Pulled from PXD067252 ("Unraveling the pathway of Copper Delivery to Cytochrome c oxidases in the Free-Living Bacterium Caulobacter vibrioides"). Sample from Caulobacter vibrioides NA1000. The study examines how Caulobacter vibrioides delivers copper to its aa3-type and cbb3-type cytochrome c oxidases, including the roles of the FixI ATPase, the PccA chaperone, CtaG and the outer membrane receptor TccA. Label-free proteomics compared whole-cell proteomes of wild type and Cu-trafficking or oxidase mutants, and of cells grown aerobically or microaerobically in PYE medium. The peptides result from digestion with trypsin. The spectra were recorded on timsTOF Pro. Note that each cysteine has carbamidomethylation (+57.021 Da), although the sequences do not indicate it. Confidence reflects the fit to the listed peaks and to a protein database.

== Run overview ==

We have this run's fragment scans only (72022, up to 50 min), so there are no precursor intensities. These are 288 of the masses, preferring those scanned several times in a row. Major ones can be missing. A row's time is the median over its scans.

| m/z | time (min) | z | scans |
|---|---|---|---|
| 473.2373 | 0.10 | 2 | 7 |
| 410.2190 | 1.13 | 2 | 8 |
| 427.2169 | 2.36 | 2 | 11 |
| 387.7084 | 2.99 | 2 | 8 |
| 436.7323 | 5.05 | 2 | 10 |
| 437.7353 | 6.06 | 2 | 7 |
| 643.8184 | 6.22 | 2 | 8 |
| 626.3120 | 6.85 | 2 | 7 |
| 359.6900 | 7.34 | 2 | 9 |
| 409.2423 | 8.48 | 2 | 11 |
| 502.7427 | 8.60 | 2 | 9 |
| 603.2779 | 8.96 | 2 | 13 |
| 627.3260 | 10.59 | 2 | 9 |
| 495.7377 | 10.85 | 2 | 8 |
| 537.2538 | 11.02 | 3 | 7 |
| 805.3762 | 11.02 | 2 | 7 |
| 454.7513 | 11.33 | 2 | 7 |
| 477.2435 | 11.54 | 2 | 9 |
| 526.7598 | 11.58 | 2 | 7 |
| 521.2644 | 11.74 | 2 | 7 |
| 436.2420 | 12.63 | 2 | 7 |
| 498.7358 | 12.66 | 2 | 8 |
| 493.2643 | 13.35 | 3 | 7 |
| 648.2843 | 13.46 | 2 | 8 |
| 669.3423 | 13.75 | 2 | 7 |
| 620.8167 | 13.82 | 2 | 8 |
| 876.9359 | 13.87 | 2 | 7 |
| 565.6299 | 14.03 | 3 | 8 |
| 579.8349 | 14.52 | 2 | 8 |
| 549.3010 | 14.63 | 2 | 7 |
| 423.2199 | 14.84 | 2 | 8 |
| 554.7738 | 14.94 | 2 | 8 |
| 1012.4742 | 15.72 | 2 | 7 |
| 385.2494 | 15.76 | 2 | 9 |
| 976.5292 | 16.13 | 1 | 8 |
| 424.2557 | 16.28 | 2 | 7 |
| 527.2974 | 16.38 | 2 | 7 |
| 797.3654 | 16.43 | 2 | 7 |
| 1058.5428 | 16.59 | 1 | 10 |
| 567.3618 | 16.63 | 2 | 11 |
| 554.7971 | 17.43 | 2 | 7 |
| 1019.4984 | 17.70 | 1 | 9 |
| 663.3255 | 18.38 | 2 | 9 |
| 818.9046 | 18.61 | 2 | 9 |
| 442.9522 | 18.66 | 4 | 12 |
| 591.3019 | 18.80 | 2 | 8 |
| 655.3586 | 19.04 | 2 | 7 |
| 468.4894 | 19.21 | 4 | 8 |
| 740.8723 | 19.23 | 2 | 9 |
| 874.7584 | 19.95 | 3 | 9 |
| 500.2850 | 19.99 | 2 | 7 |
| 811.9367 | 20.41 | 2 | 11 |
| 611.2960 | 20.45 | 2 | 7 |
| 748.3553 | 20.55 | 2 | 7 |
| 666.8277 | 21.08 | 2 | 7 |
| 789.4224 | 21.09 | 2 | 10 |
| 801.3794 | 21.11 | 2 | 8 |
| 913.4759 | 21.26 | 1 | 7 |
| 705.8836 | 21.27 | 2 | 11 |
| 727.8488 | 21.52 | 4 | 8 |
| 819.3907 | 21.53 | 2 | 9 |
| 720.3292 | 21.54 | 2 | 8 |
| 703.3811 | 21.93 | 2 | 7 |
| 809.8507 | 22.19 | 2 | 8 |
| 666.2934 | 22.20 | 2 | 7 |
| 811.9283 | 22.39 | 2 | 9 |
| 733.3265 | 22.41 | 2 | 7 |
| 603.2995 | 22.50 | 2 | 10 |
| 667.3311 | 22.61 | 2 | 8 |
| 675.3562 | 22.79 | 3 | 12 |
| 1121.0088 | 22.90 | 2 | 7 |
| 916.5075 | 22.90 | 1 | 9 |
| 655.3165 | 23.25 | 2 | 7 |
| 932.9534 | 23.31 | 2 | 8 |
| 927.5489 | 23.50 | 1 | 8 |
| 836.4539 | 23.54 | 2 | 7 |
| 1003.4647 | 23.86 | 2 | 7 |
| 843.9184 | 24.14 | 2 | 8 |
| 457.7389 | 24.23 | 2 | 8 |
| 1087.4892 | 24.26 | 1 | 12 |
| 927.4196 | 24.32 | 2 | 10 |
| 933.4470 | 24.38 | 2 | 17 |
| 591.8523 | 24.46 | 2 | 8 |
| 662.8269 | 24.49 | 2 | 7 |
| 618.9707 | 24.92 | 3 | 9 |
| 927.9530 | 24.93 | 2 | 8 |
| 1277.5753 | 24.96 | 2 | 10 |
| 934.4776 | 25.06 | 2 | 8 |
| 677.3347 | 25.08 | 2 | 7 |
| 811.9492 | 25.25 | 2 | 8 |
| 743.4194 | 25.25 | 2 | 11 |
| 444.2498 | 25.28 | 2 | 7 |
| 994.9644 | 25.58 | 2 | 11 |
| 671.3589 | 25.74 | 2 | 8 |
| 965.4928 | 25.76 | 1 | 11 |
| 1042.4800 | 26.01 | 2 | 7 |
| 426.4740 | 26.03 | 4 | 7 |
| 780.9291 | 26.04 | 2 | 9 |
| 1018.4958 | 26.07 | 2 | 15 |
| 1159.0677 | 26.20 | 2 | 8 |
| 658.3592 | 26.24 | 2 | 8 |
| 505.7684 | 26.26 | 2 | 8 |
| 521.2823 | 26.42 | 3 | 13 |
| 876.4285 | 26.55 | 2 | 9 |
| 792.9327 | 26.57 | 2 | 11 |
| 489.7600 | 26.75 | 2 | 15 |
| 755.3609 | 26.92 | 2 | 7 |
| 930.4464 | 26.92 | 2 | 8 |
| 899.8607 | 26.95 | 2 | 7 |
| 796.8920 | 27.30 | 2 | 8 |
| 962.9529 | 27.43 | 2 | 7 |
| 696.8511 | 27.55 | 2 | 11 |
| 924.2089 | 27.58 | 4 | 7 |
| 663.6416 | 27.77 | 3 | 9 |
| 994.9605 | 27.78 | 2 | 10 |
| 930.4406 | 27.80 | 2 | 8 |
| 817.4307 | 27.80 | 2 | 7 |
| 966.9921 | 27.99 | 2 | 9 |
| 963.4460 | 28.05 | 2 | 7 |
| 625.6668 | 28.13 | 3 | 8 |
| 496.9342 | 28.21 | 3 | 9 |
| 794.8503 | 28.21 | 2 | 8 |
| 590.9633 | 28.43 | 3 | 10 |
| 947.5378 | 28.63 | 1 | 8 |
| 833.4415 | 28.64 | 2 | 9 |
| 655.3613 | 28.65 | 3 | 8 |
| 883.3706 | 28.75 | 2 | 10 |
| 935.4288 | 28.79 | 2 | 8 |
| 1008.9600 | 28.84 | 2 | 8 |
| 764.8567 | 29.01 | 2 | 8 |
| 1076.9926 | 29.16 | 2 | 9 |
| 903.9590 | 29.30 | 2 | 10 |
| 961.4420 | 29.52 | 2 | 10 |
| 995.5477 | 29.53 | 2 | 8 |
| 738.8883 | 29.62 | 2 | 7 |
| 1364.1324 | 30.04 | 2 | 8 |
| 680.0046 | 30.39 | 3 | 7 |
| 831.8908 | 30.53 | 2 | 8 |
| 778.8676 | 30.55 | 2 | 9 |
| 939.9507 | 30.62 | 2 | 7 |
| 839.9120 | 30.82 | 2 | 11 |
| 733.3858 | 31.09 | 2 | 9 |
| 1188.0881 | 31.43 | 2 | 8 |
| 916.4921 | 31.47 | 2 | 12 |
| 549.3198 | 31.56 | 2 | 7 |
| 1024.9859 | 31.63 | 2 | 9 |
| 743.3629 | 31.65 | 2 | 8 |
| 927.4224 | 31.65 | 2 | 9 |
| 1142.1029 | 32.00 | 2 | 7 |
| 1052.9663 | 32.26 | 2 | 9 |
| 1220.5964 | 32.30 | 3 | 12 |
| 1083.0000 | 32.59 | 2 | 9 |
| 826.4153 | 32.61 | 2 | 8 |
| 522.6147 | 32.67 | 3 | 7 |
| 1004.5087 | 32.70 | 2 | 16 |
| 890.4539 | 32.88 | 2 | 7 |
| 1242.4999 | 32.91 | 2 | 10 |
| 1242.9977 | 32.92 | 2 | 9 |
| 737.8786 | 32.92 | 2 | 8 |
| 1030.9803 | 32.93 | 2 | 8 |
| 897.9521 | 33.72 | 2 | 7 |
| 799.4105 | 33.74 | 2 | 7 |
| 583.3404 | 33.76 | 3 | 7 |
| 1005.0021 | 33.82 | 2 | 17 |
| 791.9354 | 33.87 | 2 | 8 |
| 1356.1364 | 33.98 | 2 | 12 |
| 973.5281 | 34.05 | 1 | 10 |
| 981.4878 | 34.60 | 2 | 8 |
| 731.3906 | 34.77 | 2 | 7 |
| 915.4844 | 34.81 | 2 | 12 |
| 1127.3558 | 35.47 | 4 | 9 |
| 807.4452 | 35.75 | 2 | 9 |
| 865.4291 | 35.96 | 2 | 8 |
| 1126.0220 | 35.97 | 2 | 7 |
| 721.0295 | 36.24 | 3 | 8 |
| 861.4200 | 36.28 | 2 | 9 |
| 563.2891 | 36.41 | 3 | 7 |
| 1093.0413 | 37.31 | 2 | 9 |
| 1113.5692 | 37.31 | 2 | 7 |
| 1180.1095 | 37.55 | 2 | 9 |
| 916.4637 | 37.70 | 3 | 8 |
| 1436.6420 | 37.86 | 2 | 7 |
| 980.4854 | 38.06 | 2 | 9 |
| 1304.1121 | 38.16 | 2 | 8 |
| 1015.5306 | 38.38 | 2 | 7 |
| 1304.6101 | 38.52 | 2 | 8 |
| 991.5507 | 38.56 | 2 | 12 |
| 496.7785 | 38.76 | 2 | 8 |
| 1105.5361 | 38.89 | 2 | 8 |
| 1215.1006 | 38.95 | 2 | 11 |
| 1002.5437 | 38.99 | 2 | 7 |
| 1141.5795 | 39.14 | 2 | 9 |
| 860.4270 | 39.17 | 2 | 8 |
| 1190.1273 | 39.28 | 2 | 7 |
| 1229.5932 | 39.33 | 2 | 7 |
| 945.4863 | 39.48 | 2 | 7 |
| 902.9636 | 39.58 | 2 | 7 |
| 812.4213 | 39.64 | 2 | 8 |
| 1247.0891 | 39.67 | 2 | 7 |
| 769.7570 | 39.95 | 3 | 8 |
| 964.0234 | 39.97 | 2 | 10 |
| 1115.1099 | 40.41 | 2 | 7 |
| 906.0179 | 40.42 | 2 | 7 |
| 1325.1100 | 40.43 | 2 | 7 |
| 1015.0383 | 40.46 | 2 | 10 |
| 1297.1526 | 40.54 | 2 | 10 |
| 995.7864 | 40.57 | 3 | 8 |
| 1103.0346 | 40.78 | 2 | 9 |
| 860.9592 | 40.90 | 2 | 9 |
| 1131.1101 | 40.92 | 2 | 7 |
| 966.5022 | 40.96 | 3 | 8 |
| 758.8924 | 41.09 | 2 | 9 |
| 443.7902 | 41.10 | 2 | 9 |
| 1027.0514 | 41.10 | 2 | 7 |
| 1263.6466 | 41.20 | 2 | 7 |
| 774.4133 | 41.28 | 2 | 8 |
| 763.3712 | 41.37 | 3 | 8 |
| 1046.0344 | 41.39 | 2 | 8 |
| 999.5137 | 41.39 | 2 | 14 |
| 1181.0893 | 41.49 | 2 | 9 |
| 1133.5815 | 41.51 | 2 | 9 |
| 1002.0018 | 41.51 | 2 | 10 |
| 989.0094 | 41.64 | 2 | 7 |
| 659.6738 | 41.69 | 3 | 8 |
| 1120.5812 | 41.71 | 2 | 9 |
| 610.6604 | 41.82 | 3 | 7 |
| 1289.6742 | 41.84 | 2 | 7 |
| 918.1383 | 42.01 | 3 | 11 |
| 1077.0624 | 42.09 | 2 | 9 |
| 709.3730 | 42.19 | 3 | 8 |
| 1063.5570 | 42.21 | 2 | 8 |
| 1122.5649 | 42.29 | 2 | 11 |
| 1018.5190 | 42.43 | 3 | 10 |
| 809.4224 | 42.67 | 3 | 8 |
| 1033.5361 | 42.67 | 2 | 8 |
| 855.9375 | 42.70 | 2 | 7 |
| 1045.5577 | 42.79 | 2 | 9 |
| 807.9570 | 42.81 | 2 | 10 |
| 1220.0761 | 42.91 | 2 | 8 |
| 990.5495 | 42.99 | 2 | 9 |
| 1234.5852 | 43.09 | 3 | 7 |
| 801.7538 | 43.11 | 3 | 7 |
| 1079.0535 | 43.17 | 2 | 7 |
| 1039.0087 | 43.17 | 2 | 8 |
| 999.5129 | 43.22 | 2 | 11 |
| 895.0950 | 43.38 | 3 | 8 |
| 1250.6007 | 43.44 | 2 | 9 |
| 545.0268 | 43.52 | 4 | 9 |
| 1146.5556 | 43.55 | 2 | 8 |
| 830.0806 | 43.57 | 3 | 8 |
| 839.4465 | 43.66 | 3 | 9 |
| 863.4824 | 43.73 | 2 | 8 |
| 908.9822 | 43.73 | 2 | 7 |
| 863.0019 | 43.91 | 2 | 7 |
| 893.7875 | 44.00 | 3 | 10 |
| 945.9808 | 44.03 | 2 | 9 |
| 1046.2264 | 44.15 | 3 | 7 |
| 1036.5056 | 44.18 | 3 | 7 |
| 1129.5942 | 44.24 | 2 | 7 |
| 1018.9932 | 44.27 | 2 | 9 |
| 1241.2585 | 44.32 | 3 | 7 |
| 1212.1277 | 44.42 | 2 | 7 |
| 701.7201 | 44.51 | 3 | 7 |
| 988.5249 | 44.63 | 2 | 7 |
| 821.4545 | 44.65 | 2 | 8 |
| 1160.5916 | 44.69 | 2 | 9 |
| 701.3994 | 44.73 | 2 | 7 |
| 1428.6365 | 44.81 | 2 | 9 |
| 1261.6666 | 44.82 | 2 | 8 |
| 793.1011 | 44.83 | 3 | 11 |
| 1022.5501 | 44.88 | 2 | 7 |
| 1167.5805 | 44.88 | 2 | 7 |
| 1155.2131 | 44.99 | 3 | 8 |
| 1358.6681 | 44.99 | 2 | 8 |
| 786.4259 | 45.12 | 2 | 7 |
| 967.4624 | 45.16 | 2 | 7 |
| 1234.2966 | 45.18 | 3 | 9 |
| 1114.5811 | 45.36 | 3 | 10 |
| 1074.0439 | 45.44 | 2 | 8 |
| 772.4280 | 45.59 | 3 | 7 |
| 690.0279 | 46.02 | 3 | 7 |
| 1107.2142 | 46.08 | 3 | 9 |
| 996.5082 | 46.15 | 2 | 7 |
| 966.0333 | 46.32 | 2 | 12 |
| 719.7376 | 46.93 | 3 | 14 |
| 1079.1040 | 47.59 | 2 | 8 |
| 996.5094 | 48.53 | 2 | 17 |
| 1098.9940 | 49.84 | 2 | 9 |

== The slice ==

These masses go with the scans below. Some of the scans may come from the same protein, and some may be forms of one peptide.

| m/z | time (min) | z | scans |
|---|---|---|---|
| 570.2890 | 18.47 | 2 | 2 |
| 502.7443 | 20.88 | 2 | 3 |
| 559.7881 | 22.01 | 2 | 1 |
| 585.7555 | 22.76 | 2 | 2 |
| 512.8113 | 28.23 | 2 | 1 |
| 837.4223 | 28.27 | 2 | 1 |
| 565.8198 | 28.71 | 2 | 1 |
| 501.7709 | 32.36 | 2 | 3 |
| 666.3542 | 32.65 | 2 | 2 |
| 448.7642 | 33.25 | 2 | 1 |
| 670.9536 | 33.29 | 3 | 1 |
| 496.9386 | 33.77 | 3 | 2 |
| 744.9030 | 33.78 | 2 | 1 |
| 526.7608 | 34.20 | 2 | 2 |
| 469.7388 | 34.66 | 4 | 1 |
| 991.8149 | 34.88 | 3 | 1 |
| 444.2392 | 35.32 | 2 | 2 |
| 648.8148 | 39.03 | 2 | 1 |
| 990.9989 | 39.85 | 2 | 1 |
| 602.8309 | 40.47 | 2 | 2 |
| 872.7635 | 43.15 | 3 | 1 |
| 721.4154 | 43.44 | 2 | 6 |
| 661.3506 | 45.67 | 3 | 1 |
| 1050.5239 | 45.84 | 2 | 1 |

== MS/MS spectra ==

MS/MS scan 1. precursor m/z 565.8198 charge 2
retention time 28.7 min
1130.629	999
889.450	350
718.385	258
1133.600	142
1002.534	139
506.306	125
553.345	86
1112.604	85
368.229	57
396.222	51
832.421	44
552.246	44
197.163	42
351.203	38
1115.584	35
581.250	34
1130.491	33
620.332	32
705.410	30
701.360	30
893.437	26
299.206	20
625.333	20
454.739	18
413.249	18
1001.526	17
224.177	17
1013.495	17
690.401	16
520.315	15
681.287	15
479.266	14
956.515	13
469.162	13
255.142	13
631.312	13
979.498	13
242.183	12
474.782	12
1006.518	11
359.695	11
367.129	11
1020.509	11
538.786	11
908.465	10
Best hit: KLGNPDFLAR [99%]
Source protein: Valine--tRNA ligase (valS, Q9A8N3)
Annotated peaks: 224.18 (b2-H2O), 242.18 (b2), 299.21 (b3), 359.70 (y6++), 396.22 (b4-NH3), 413.25 (b4), 506.31 (y4), 625.33 (b6), 701.36 (y6-NH3), 718.39 (y6), 832.42 (y7), 889.45 (y8), 956.52 (b9), 1002.53 (y9), 1130.63 (prec)

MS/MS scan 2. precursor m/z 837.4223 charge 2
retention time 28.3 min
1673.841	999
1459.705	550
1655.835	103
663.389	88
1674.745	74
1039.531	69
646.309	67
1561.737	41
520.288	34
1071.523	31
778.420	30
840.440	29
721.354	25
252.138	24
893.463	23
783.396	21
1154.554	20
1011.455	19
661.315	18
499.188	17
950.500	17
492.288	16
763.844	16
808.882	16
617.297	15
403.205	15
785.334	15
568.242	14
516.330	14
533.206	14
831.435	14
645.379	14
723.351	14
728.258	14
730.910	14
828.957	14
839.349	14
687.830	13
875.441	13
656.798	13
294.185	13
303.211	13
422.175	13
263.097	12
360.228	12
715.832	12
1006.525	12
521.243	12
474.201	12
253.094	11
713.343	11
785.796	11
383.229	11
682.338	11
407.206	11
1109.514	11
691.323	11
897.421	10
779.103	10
Best hit: ITPAHDFNDFGVGKR [99%]
Source protein: Valine--tRNA ligase (valS, Q9A8N3)
Annotated peaks: 294.19 (b3-H2O), 303.21 (y2), 360.23 (y3), 383.23 (b4), 407.21 (TPAH internal), 492.29 (a5), 516.33 (y5), 520.29 (b5), 617.30 (b6-H2O), 646.31 (y11++), 663.39 (y6), 721.35 (y13-H2O++), 778.42 (y7), 875.44 (y8-NH3), 1011.46 (b9), 1039.53 (y9), 1154.55 (y10), 1459.71 (y13), 1673.84 (prec)

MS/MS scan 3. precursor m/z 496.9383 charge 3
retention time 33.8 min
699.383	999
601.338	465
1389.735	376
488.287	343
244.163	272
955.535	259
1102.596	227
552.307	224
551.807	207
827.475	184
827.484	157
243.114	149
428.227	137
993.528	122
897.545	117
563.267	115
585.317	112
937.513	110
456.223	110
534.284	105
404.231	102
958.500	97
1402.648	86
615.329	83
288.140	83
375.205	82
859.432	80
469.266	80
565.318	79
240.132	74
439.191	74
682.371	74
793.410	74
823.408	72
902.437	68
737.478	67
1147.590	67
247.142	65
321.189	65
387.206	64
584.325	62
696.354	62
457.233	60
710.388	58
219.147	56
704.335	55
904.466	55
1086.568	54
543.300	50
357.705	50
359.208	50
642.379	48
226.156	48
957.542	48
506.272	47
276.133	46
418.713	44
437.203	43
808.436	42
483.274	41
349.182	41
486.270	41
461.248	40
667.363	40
Best hit: VGMVFQKPNPFPK [99%]
Source protein: Phosphate import ATP-binding protein PstB (pstB, B8GYG4)
Annotated peaks: 219.15 (VF-CO internal), 226.16 (y2-H2O), 244.16 (y2), 247.14 (VF internal), 276.13 (FQ internal), 288.14 (b3), 359.21 (a4), 375.21 (VFQ internal), 387.21 (b4), 404.23 (FQK internal), 456.22 (PNPF internal), 488.29 (y4), 543.30 (y9-NH3++), 551.81 (y9++), 552.31 (y9++ iso1), 601.34 (y10++), 699.38 (y6), 827.48 (y7), 955.54 (y8), 1102.60 (y9), 1389.74 (y12)

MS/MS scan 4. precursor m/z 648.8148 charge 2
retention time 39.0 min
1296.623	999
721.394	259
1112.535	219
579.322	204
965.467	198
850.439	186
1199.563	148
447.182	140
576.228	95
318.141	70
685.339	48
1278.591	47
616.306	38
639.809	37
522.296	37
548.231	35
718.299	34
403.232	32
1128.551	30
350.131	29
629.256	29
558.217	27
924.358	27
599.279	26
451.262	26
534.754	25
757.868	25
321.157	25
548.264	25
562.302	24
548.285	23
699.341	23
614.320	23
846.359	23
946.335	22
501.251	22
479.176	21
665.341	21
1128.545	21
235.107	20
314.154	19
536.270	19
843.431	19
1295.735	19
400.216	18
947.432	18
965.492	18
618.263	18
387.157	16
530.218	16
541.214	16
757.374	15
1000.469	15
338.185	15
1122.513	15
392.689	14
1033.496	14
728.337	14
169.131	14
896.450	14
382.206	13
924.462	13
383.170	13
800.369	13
Best hit: PSFDEAAGALYR [99%]
Source protein: Valine--tRNA ligase (valS, Q9A8N3)
Annotated peaks: 235.11 (SF internal), 314.15 (b3-H2O), 321.16 (y2-NH3), 338.19 (y2), 350.13 (SFD internal), 447.18 (b4), 451.26 (y3), 479.18 (SFDE internal), 522.30 (y4), 548.23 (a5), 548.26 (y10-NH3++), 558.22 (b5-H2O), 562.30 (y5-NH3), 576.23 (b5), 579.32 (y5), 629.26 (b6-H2O), 639.81 (prec-H2O++), 718.30 (b7), 721.39 (y7), 846.36 (b9), 850.44 (y8), 965.47 (y9), 1112.54 (y10), 1122.51 (b11), 1199.56 (y11), 1296.62 (prec)

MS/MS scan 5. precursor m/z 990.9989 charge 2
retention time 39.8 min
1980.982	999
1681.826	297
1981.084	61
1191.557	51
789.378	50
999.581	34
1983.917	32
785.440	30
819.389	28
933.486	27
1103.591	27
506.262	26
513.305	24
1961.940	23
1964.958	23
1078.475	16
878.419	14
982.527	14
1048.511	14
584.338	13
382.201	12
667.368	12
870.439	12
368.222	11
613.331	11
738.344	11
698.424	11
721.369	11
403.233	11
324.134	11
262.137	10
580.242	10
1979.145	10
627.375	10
Best hit: WLPGTDHAGIATQMVVER [60%]
Source protein: Valine--tRNA ligase (valS, Q9A8N3), if the peptide is right
Annotated peaks: 324.13 (DHA internal), 403.23 (y3), 789.38 (b7-H2O), 878.42 (b8), 933.49 (y8), 1048.51 (b10), 1103.59 (y10), 1681.83 (y16)

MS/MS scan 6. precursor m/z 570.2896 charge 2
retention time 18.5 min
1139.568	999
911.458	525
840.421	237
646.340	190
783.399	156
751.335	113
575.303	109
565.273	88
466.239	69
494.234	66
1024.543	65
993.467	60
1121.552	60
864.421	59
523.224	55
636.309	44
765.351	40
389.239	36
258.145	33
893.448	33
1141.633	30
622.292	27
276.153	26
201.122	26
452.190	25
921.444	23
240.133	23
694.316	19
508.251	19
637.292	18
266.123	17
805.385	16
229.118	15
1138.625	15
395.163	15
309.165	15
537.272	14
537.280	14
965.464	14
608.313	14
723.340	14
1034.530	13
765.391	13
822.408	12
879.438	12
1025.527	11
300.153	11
Best hit: DIAGHAGEIEK [99%]
Source protein: Valine--tRNA ligase (valS, Q9A8N3)
Annotated peaks: 201.12 (a2), 229.12 (b2), 258.15 (y2-H2O), 266.12 (AGH internal), 276.15 (y2), 300.15 (b3), 389.24 (y3), 466.24 (a5), 494.23 (b5), 537.28 (a6), 565.27 (b6), 575.30 (y5), 622.29 (b7), 646.34 (y6), 723.34 (a8), 751.34 (b8), 765.39 (y7-H2O), 783.40 (y7), 822.41 (y8-H2O), 840.42 (y8), 864.42 (b9), 893.45 (y9-H2O), 911.46 (y9), 965.46 (a10), 993.47 (b10), 1024.54 (y10), 1139.57 (prec)

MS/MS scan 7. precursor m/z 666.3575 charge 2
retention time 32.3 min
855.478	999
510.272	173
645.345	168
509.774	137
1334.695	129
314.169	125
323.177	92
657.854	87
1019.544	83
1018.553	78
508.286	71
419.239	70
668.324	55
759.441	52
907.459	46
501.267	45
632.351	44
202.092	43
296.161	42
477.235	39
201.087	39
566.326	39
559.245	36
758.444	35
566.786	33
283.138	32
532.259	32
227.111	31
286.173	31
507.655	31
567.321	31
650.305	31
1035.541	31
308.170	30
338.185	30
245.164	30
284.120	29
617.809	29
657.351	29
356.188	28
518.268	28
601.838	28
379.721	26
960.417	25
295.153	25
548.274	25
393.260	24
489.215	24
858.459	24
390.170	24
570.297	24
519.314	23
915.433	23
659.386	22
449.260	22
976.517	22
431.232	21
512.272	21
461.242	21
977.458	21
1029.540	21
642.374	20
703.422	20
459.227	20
Best hit: EAIYPLHAVYR [99%]
Source protein: LysR-family transcriptional regulator (CCNA_00832, A0A0H3C6M6)
Annotated peaks: 201.09 (b2), 286.17 (a3), 296.16 (b3-H2O), 308.17 (HAV internal), 314.17 (b3), 323.18 (y5++), 338.19 (y2), 379.72 (y6++), 419.24 (y3-H2O), 459.23 (b4-H2O), 477.24 (b4), 501.27 (y8-NH3++), 508.29 (y4), 509.77 (y8++), 510.27 (y8++ iso1), 566.33 (y9++), 570.30 (b10-H2O++), 601.84 (y10++), 645.35 (y5), 657.35 (prec-H2O++), 657.85 (prec-NH3++), 758.44 (y6), 855.48 (y7), 976.52 (b9-H2O), 1018.55 (y8)

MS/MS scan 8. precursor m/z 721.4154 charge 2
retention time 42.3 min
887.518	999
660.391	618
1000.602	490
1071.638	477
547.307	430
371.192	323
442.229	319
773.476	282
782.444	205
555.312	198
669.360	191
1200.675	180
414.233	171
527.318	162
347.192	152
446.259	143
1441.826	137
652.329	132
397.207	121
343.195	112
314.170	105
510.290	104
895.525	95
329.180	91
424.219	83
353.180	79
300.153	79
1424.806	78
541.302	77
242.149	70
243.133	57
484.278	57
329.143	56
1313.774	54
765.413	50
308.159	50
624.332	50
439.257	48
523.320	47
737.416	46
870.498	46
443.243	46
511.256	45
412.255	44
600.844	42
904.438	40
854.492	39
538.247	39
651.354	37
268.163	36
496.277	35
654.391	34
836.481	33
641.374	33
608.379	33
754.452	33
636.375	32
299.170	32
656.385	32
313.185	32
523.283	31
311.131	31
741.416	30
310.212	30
Best hit: AGLEAINILTVEAK [99%]
Source protein: Valine--tRNA ligase (valS, Q9A8N3)
Annotated peaks: 242.15 (b3), 243.13 (LE internal), 299.17 (AIN internal), 300.15 (GLE internal), 314.17 (LEA internal), 329.18 (y3-H2O), 343.20 (a4), 347.19 (y3), 353.18 (b4-H2O), 371.19 (b4), 412.26 (AINI internal), 414.23 (a5), 424.22 (b5-H2O), 442.23 (b5), 446.26 (y4), 527.32 (y10-H2O++), 547.31 (y5), 555.31 (b6), 600.84 (y11++), 652.33 (b7-NH3), 660.39 (y6), 669.36 (b7), 765.41 (b8-NH3), 773.48 (y7), 782.44 (b8), 870.50 (y8-NH3), 887.52 (y8), 895.53 (b9), 1000.60 (y9), 1071.64 (y10), 1200.68 (y11), 1313.77 (y12), 1441.83 (prec)

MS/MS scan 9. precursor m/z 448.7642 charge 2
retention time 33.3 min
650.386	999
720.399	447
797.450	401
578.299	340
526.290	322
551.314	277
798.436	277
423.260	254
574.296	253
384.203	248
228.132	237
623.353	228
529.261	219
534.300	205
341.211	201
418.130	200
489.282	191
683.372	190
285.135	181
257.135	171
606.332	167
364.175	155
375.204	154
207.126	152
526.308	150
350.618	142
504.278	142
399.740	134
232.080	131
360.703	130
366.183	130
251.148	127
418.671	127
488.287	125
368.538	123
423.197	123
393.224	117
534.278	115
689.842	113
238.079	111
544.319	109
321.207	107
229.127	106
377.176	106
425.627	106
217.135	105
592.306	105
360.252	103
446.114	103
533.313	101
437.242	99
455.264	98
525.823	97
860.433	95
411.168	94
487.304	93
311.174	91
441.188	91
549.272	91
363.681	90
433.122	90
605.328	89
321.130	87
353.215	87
Best hit: VFVQLYK [98%]
Source protein: Valine--tRNA ligase (valS, Q9A8N3)
Annotated peaks: 423.26 (y3), 534.30 (y4-NH3), 551.31 (y4), 650.39 (y5), 797.45 (y6)

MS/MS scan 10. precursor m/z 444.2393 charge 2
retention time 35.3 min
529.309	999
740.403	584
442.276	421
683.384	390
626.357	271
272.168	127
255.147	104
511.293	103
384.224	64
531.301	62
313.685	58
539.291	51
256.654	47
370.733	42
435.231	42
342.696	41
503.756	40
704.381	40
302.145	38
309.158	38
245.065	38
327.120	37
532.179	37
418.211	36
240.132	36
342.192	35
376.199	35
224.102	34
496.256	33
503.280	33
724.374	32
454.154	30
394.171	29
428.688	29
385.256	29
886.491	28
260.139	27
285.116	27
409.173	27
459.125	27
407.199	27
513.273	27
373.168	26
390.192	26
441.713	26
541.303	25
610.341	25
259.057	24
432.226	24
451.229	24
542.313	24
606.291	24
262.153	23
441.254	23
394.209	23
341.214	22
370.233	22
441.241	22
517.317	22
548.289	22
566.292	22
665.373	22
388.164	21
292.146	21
Best hit: no confident match

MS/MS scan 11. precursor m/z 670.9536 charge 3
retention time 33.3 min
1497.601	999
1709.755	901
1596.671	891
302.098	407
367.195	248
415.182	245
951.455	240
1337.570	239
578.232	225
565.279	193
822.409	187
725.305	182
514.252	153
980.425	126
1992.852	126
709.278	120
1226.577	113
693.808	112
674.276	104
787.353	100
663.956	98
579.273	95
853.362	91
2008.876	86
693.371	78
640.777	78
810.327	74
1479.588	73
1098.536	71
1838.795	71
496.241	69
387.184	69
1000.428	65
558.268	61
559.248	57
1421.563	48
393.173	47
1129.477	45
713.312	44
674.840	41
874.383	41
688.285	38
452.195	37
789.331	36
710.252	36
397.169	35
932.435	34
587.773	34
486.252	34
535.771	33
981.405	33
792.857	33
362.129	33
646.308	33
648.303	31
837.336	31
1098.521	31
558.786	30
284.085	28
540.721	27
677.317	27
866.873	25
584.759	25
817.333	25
Best hit: DGELVCGYHGLTMGCEGR [99%]
Source protein: Vanillate demethylase oxygenase subunit A vanA (vanA, A0A0H3CAL1)
Annotated peaks: 284.09 (b3-H2O), 302.10 (b3), 387.18 (a4), 397.17 (b4-H2O), 415.18 (b4), 486.25 (a5), 496.24 (b5-H2O), 514.25 (b5), 559.25 (y10++), 578.23 (y5), 640.78 (y11++), 674.28 (b6), 709.28 (y6), 810.33 (y7), 980.43 (y9), 1337.57 (y12), 1479.59 (y13-H2O), 1497.60 (y13), 1596.67 (y14), 1709.76 (y15), 1838.80 (y16)

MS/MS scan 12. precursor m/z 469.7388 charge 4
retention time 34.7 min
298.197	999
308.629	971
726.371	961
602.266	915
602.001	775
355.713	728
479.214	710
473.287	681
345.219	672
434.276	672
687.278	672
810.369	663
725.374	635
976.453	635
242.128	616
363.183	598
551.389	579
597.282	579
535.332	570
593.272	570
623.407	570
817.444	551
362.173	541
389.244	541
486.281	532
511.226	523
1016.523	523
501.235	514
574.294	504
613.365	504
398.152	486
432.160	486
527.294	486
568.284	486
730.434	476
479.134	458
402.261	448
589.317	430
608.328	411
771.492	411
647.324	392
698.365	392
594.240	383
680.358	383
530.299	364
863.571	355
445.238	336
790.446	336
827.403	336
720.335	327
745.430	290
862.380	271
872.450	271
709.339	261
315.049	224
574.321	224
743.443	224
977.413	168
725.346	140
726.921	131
Best hit: LEALFVDPEHHDAGIGR [90%]
Source protein: Acetyltransferase, GNAT family (CCNA_02348, A0A0H3CBV0)
Annotated peaks: 345.22 (y3), 363.18 (y7++), 473.29 (y5), 574.32 (b5), 593.27 (y11-H2O++), 725.35 (y13++), 725.37 (y7)

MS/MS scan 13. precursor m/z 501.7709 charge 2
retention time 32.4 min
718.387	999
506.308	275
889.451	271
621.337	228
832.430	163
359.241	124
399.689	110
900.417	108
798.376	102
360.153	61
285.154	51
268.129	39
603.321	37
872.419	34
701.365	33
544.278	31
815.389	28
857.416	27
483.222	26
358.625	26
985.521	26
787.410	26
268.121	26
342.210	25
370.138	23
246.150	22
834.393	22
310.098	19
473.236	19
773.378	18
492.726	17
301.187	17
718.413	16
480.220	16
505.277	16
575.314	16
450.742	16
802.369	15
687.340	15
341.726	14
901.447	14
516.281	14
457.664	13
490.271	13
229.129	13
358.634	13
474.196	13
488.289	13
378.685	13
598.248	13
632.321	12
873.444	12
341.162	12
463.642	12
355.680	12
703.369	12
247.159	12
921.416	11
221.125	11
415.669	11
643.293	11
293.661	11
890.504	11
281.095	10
Compared with scan 1, the neutral mass is about 128.10 Da lighter. The peaks in common include that scan's y4, y6, y7 and y8. Shifted by that mass: that scan's b4 to 285.15 (b3 here).
Best hit: LGNPDFLAR [99%]
Source protein: Valine--tRNA ligase (valS, Q9A8N3)
Annotated peaks: 229.13 (y2-NH3), 268.13 (b3-NH3), 285.15 (b3), 342.21 (y3-NH3), 359.24 (y3), 360.15 (PDF internal), 473.24 (PDFL internal), 474.20 (NPDF internal), 506.31 (y4), 544.28 (PDFLA internal), 603.32 (y5-H2O), 621.34 (y5), 701.37 (y6-NH3), 718.39 (y6), 832.43 (y7), 872.42 (y8-NH3), 889.45 (y8)

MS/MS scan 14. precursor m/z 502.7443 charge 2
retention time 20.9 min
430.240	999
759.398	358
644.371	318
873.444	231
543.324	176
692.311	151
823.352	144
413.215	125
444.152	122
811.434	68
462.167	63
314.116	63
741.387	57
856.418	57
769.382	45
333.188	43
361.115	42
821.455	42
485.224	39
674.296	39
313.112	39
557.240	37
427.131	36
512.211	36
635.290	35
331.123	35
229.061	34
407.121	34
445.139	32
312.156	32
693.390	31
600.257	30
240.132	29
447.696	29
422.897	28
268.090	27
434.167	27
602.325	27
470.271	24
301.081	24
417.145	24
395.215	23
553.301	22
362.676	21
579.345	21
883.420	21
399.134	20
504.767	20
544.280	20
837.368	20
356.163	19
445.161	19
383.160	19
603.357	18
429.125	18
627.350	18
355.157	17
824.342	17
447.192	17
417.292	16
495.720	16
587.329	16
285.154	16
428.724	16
Best hit: MNDTIPSAR [99%]
Source protein: Phosphate import ATP-binding protein PstB (pstB, B8GYG4)
Annotated peaks: 229.06 (b2-NH3), 313.11 (NDT-H2O internal), 331.12 (NDT internal), 333.19 (y3), 361.12 (b3), 413.22 (y4-NH3), 430.24 (y4), 434.17 (a4), 444.15 (b4-H2O), 445.14 (b4-NH3), 462.17 (b4), 543.32 (y5), 557.24 (b5-H2O), 627.35 (y6-NH3), 644.37 (y6), 741.39 (y7-H2O), 759.40 (y7), 856.42 (y8-NH3), 873.44 (y8)

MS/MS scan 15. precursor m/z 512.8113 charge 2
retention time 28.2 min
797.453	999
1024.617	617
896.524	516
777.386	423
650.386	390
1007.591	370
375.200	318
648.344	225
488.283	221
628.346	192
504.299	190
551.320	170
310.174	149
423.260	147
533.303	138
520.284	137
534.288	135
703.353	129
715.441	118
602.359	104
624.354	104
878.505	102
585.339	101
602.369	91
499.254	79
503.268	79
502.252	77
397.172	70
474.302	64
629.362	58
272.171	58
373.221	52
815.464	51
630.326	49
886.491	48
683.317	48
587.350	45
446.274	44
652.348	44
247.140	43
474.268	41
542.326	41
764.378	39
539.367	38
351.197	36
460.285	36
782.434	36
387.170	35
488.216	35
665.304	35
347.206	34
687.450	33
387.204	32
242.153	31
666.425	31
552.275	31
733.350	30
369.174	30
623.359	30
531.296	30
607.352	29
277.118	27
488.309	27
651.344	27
Compared with scan 9, this peptide measures about 128.09 Da heavier. Recurring here: scan 9's y3, y4, y5 and y6.
Best hit: KVFVQLYK [99%]
Source protein: Valine--tRNA ligase (valS, Q9A8N3)
Annotated peaks: 310.17 (y2), 375.20 (FVQ internal), 423.26 (y3), 474.27 (VFVQ internal), 474.30 (b4), 488.28 (FVQL internal), 504.30 (prec-NH3++), 533.30 (y4-H2O), 534.29 (y4-NH3), 551.32 (y4), 585.34 (b5-NH3), 602.37 (b5), 650.39 (y5), 687.45 (a6), 715.44 (b6), 797.45 (y6), 878.51 (b7), 896.52 (y7), 1024.62 (prec)

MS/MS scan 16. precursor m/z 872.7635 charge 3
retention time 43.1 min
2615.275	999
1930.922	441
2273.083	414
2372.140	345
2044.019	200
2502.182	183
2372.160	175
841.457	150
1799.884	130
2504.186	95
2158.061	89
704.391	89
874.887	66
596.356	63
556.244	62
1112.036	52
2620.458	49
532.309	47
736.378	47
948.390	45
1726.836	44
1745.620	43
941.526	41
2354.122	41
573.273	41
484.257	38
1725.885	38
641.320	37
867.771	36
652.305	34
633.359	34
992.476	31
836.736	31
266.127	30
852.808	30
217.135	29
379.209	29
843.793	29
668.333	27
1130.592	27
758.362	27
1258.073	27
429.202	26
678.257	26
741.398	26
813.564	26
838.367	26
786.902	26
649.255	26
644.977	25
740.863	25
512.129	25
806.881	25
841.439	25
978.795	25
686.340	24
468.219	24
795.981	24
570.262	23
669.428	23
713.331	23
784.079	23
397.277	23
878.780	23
Best hit: LMVDNLMDLTHETYVHATSIGQK [90%]
Source protein: Vanillate demethylase oxygenase subunit A vanA (vanA, A0A0H3CAL1)
Annotated peaks: 217.14 (a2), 532.31 (y5), 556.24 (b5-NH3), 573.27 (b5), 633.36 (y6), 668.33 (b6-H2O), 704.39 (y7), 841.46 (y8), 992.48 (b17++), 1799.88 (y16), 1930.92 (y17), 2044.02 (y18), 2158.06 (y19), 2273.08 (y20), 2354.12 (y21-H2O), 2372.16 (y21)

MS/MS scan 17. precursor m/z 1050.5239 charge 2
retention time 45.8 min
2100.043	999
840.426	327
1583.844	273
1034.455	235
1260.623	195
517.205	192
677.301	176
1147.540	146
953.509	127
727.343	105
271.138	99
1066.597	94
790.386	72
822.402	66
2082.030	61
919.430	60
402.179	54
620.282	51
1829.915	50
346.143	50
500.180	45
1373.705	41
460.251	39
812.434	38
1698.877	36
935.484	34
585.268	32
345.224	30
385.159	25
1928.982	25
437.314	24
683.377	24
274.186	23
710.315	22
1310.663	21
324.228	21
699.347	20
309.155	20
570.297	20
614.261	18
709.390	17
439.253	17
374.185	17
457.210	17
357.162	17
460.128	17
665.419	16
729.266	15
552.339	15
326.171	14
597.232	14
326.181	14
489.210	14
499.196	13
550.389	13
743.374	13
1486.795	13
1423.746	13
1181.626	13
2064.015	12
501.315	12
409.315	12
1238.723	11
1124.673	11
Best hit: GNVMDPLILIDELGCDAVR [99%]
Source protein: Valine--tRNA ligase (valS, Q9A8N3)
Annotated peaks: 271.14 (b3), 274.19 (y2), 324.23 (PLI internal), 326.17 (DPL internal), 345.22 (y3), 346.14 (VMD internal), 374.19 (a4), 402.18 (b4), 437.31 (PLIL internal), 439.25 (DPLI internal), 457.21 (MDPL internal), 460.25 (y4), 489.21 (a5), 499.20 (b5-H2O), 500.18 (b5-NH3), 517.21 (b5), 597.23 (b6-NH3), 614.26 (b6), 620.28 (y5), 665.42 (PLILID internal), 677.30 (y6), 699.35 (a7), 710.32 (b7-NH3), 727.34 (b7), 790.39 (y7), 812.43 (a8), 840.43 (b8), 919.43 (y8), 953.51 (b9), 1034.46 (y9), 1066.60 (b10), 1147.54 (y10), 1181.63 (b11), 1260.62 (y11), 1310.66 (b12), 1373.71 (y12), 1423.75 (b13), 1486.80 (y13), 1583.84 (y14), 1698.88 (y15), 1829.92 (y16), 1928.98 (y17), 2100.04 (prec)

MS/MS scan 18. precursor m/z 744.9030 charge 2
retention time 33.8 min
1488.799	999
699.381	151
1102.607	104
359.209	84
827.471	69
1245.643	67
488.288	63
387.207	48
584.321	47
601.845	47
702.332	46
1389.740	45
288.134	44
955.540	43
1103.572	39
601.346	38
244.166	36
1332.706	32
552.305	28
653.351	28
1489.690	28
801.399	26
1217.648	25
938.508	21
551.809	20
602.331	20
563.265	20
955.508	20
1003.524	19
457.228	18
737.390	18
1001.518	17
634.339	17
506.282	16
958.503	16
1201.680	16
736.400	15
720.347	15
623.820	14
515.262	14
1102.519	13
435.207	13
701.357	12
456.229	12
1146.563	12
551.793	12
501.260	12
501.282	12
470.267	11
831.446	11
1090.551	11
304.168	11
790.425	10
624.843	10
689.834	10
The same neutral mass as scan 3, at another charge and at about the same time. Shared peaks include that scan's y4, y6, y7, y8, y9, y9++, y10++ and y12.
Best hit: VGMVFQKPNPFPK [99%]
Source protein: Phosphate import ATP-binding protein PstB (pstB, B8GYG4)
Annotated peaks: 244.17 (y2), 288.13 (b3), 359.21 (a4), 387.21 (b4), 435.21 (GMVF internal), 488.29 (y4), 501.26 (b9++), 501.28 (FQKP internal), 551.81 (y9++), 601.35 (y10++), 601.85 (y10++ iso1), 602.33 (y5), 699.38 (y6), 736.40 (prec-NH3++), 790.43 (b7), 827.47 (y7), 938.51 (y8-NH3), 955.54 (y8), 1001.52 (b9), 1102.61 (y9), 1201.68 (y10), 1217.65 (a11), 1245.64 (b11), 1332.71 (y11), 1389.74 (y12), 1488.80 (prec)

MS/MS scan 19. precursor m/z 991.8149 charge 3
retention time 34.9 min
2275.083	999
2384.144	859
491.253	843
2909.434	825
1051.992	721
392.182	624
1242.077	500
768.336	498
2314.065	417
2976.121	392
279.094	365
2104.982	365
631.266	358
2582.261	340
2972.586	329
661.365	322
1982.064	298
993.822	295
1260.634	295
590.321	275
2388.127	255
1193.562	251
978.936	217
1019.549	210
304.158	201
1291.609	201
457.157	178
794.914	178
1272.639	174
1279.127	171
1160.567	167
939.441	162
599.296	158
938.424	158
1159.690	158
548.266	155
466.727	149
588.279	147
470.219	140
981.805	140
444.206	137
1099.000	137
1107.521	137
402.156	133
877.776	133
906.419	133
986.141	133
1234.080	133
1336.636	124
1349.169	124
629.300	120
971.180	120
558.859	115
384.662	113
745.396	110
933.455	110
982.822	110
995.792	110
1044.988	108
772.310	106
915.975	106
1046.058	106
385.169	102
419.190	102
Best hit: DYIVVATTRPETM(+15.99)LGDTGVAVHPDDER [90%]
Source protein: Valine--tRNA ligase (valS, Q9A8N3)
Annotated peaks: 279.09 (b2), 304.16 (y2), 384.66 (y6++), 392.18 (b3), 402.16 (y3-NH3), 419.19 (y3), 457.16 (PDDE internal), 491.25 (b4), 590.32 (b5), 631.27 (y5), 661.37 (b6), 768.34 (y6), 794.91 (b14-H2O++), 938.42 (y8), 986.14 (prec-NH3+++), 1019.55 (b9), 1242.08 (y23++), 1291.61 (y24++), 2384.14 (y22), 2582.26 (y24)

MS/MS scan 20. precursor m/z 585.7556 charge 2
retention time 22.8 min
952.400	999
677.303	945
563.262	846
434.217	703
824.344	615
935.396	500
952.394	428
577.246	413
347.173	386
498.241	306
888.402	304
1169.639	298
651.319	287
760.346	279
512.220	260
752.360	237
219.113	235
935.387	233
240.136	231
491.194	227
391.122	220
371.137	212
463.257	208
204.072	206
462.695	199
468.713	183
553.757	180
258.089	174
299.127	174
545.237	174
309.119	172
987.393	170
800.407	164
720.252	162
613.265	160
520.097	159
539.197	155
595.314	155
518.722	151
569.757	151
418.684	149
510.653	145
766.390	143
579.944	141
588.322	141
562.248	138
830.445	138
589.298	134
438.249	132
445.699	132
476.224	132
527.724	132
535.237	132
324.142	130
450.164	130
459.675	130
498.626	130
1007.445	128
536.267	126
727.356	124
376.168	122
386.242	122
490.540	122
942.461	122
Best hit: FAQM(+15.99)NECVR [99%]
Source protein: Valine--tRNA ligase (valS, Q9A8N3)
Annotated peaks: 219.11 (b2), 347.17 (b3), 434.22 (y3), 512.22 (y8++), 553.76 (prec-CH4SO++), 563.26 (y4), 577.25 (prec-NH3++), 677.30 (y5), 760.35 (y6-CH4SO), 824.34 (y6), 888.40 (y7-CH4SO), 935.39 (y7-NH3), 952.40 (y7)

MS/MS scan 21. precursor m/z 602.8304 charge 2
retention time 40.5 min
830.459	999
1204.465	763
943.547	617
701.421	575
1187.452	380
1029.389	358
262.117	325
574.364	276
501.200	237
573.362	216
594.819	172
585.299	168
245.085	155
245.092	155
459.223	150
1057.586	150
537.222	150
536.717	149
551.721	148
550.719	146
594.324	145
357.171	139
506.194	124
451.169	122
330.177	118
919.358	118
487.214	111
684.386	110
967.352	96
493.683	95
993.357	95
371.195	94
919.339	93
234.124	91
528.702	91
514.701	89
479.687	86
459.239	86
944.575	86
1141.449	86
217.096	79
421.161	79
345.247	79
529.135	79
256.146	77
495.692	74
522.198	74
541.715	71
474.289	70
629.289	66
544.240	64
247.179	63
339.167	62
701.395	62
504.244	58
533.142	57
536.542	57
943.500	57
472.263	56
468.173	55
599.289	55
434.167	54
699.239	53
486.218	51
Best hit: unidentified

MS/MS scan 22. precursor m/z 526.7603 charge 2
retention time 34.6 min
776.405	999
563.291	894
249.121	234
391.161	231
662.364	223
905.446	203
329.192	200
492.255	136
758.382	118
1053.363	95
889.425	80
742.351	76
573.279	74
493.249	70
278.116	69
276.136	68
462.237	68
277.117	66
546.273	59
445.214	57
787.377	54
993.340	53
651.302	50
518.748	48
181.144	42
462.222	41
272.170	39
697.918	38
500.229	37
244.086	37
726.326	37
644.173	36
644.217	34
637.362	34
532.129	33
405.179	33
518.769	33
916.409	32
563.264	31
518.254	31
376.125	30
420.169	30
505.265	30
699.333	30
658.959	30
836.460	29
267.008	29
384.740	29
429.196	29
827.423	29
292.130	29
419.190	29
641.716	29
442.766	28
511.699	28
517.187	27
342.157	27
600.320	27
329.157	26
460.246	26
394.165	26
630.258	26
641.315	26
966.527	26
Best hit: FENVAYGPR [99%]
Source protein: Phosphate import ATP-binding protein PstB (pstB, B8GYG4)
Annotated peaks: 249.12 (a2), 272.17 (y2), 277.12 (b2), 292.13 (AYG internal), 329.19 (y3), 391.16 (b3), 492.26 (y4), 563.29 (y5), 662.36 (y6), 776.41 (y7), 905.45 (y8)

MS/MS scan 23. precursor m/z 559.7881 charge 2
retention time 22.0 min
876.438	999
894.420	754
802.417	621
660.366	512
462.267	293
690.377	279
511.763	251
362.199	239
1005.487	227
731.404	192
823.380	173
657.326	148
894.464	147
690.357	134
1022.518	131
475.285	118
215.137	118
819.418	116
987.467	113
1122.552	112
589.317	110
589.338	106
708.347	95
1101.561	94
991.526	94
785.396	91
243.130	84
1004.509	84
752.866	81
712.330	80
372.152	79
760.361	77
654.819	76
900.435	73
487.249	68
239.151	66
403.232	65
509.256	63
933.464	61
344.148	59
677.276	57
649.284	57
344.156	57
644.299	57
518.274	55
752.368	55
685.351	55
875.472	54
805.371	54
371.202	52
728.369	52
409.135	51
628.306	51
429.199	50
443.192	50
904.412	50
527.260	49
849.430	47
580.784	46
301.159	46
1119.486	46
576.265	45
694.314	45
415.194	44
Best hit: LEGEEVVTSR [99%]
Source protein: Vanillate demethylase oxygenase subunit A vanA (vanA, A0A0H3CAL1)
Annotated peaks: 215.14 (a2), 243.13 (b2), 429.20 (b4), 462.27 (y4), 690.38 (y6), 819.42 (y7), 876.44 (y8), 987.47 (y9-H2O), 1005.49 (y9)

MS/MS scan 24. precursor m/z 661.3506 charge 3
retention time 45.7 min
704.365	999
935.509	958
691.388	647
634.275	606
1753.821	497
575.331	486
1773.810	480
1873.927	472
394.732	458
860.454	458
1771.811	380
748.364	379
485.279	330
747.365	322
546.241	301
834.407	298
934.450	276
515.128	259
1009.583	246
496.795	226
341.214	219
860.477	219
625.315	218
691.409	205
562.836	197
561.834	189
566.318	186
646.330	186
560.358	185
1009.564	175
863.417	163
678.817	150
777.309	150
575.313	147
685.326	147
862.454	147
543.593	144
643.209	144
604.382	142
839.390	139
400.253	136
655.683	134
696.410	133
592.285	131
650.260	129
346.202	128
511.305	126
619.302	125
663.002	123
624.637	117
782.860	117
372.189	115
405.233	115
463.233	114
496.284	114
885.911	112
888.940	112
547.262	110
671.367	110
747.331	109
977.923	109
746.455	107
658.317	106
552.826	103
Best hit: LLHPVMPFITEELWEK [99%]
Source protein: Valine--tRNA ligase (valS, Q9A8N3)
Annotated peaks: 346.20 (b6++), 394.73 (b7++), 560.36 (b5), 566.32 (b10-H2O++), 575.31 (y4), 575.33 (b10++), 646.33 (y10++), 655.68 (prec-NH3+++), 691.39 (b6), 704.37 (y5), 934.45 (y7), 935.51 (b8)

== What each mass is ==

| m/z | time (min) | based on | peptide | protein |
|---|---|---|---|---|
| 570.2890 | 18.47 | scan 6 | DIAGHAGEIEK | valS |
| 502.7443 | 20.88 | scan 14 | MNDTIPSAR | pstB |
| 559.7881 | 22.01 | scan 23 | LEGEEVVTSR | vanA |
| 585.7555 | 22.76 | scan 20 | FAQM(+15.99)NECVR | valS |
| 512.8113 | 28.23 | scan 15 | KVFVQLYK | valS |
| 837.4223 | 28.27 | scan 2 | ITPAHDFNDFGVGKR | valS |
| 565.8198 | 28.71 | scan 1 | KLGNPDFLAR | valS |
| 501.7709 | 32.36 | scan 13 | LGNPDFLAR | valS |
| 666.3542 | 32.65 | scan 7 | EAIYPLHAVYR | LysR-family transcriptional regulator (A0A0H3C6M6) |
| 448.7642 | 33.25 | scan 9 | VFVQLYK | valS |
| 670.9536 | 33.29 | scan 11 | DGELVCGYHGLTMGCEGR | vanA |
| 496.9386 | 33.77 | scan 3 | VGMVFQKPNPFPK | pstB |
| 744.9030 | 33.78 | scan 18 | VGMVFQKPNPFPK | pstB |
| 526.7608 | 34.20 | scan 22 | FENVAYGPR | pstB |
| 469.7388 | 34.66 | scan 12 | LEALFVDPEHHDAGIGR | Acetyltransferase, GNAT family (A0A0H3CBV0) |
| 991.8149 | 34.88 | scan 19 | DYIVVATTRPETM(+15.99)LGDTGVAVHPDDER | valS |
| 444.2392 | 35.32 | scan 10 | unlabelled | - |
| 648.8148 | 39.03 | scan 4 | PSFDEAAGALYR | valS |
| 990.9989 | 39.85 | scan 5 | WLPGTDHAGIATQMVVER (uncertain) | valS, if the peptide is right |
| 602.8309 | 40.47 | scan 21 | unlabelled | - |
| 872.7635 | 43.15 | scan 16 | LMVDNLMDLTHETYVHATSIGQK | vanA |
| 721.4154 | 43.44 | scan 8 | AGLEAINILTVEAK | valS |
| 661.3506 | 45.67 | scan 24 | LLHPVMPFITEELWEK | valS |
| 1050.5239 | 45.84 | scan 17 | GNVMDPLILIDELGCDAVR | valS |

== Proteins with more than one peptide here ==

- Scans 1, 2, 4, 6, 8, 9, 13, 15, 17, 19, 20 and 24: 12 peptides of Valine--tRNA ligase (valS, Q9A8N3). These scans cover residues 156-163, 230-256, 293-321, 554-572, 608-616, 651-662, 705-720, 849-859 and 863-872 of its 906 residues. Scan 5 may belong here too.
- Scans 3, 14, 18 and 22: 3 peptides of Phosphate import ATP-binding protein PstB (pstB, B8GYG4). These scans cover residues 75-83, 109-121 and 124-132 of its 274 residues.
- Scans 11, 16 and 23: 3 peptides of Vanillate demethylase oxygenase subunit A vanA (vanA, A0A0H3CAL1). These scans cover residues 71-88, 156-178 and 189-198 of its 358 residues.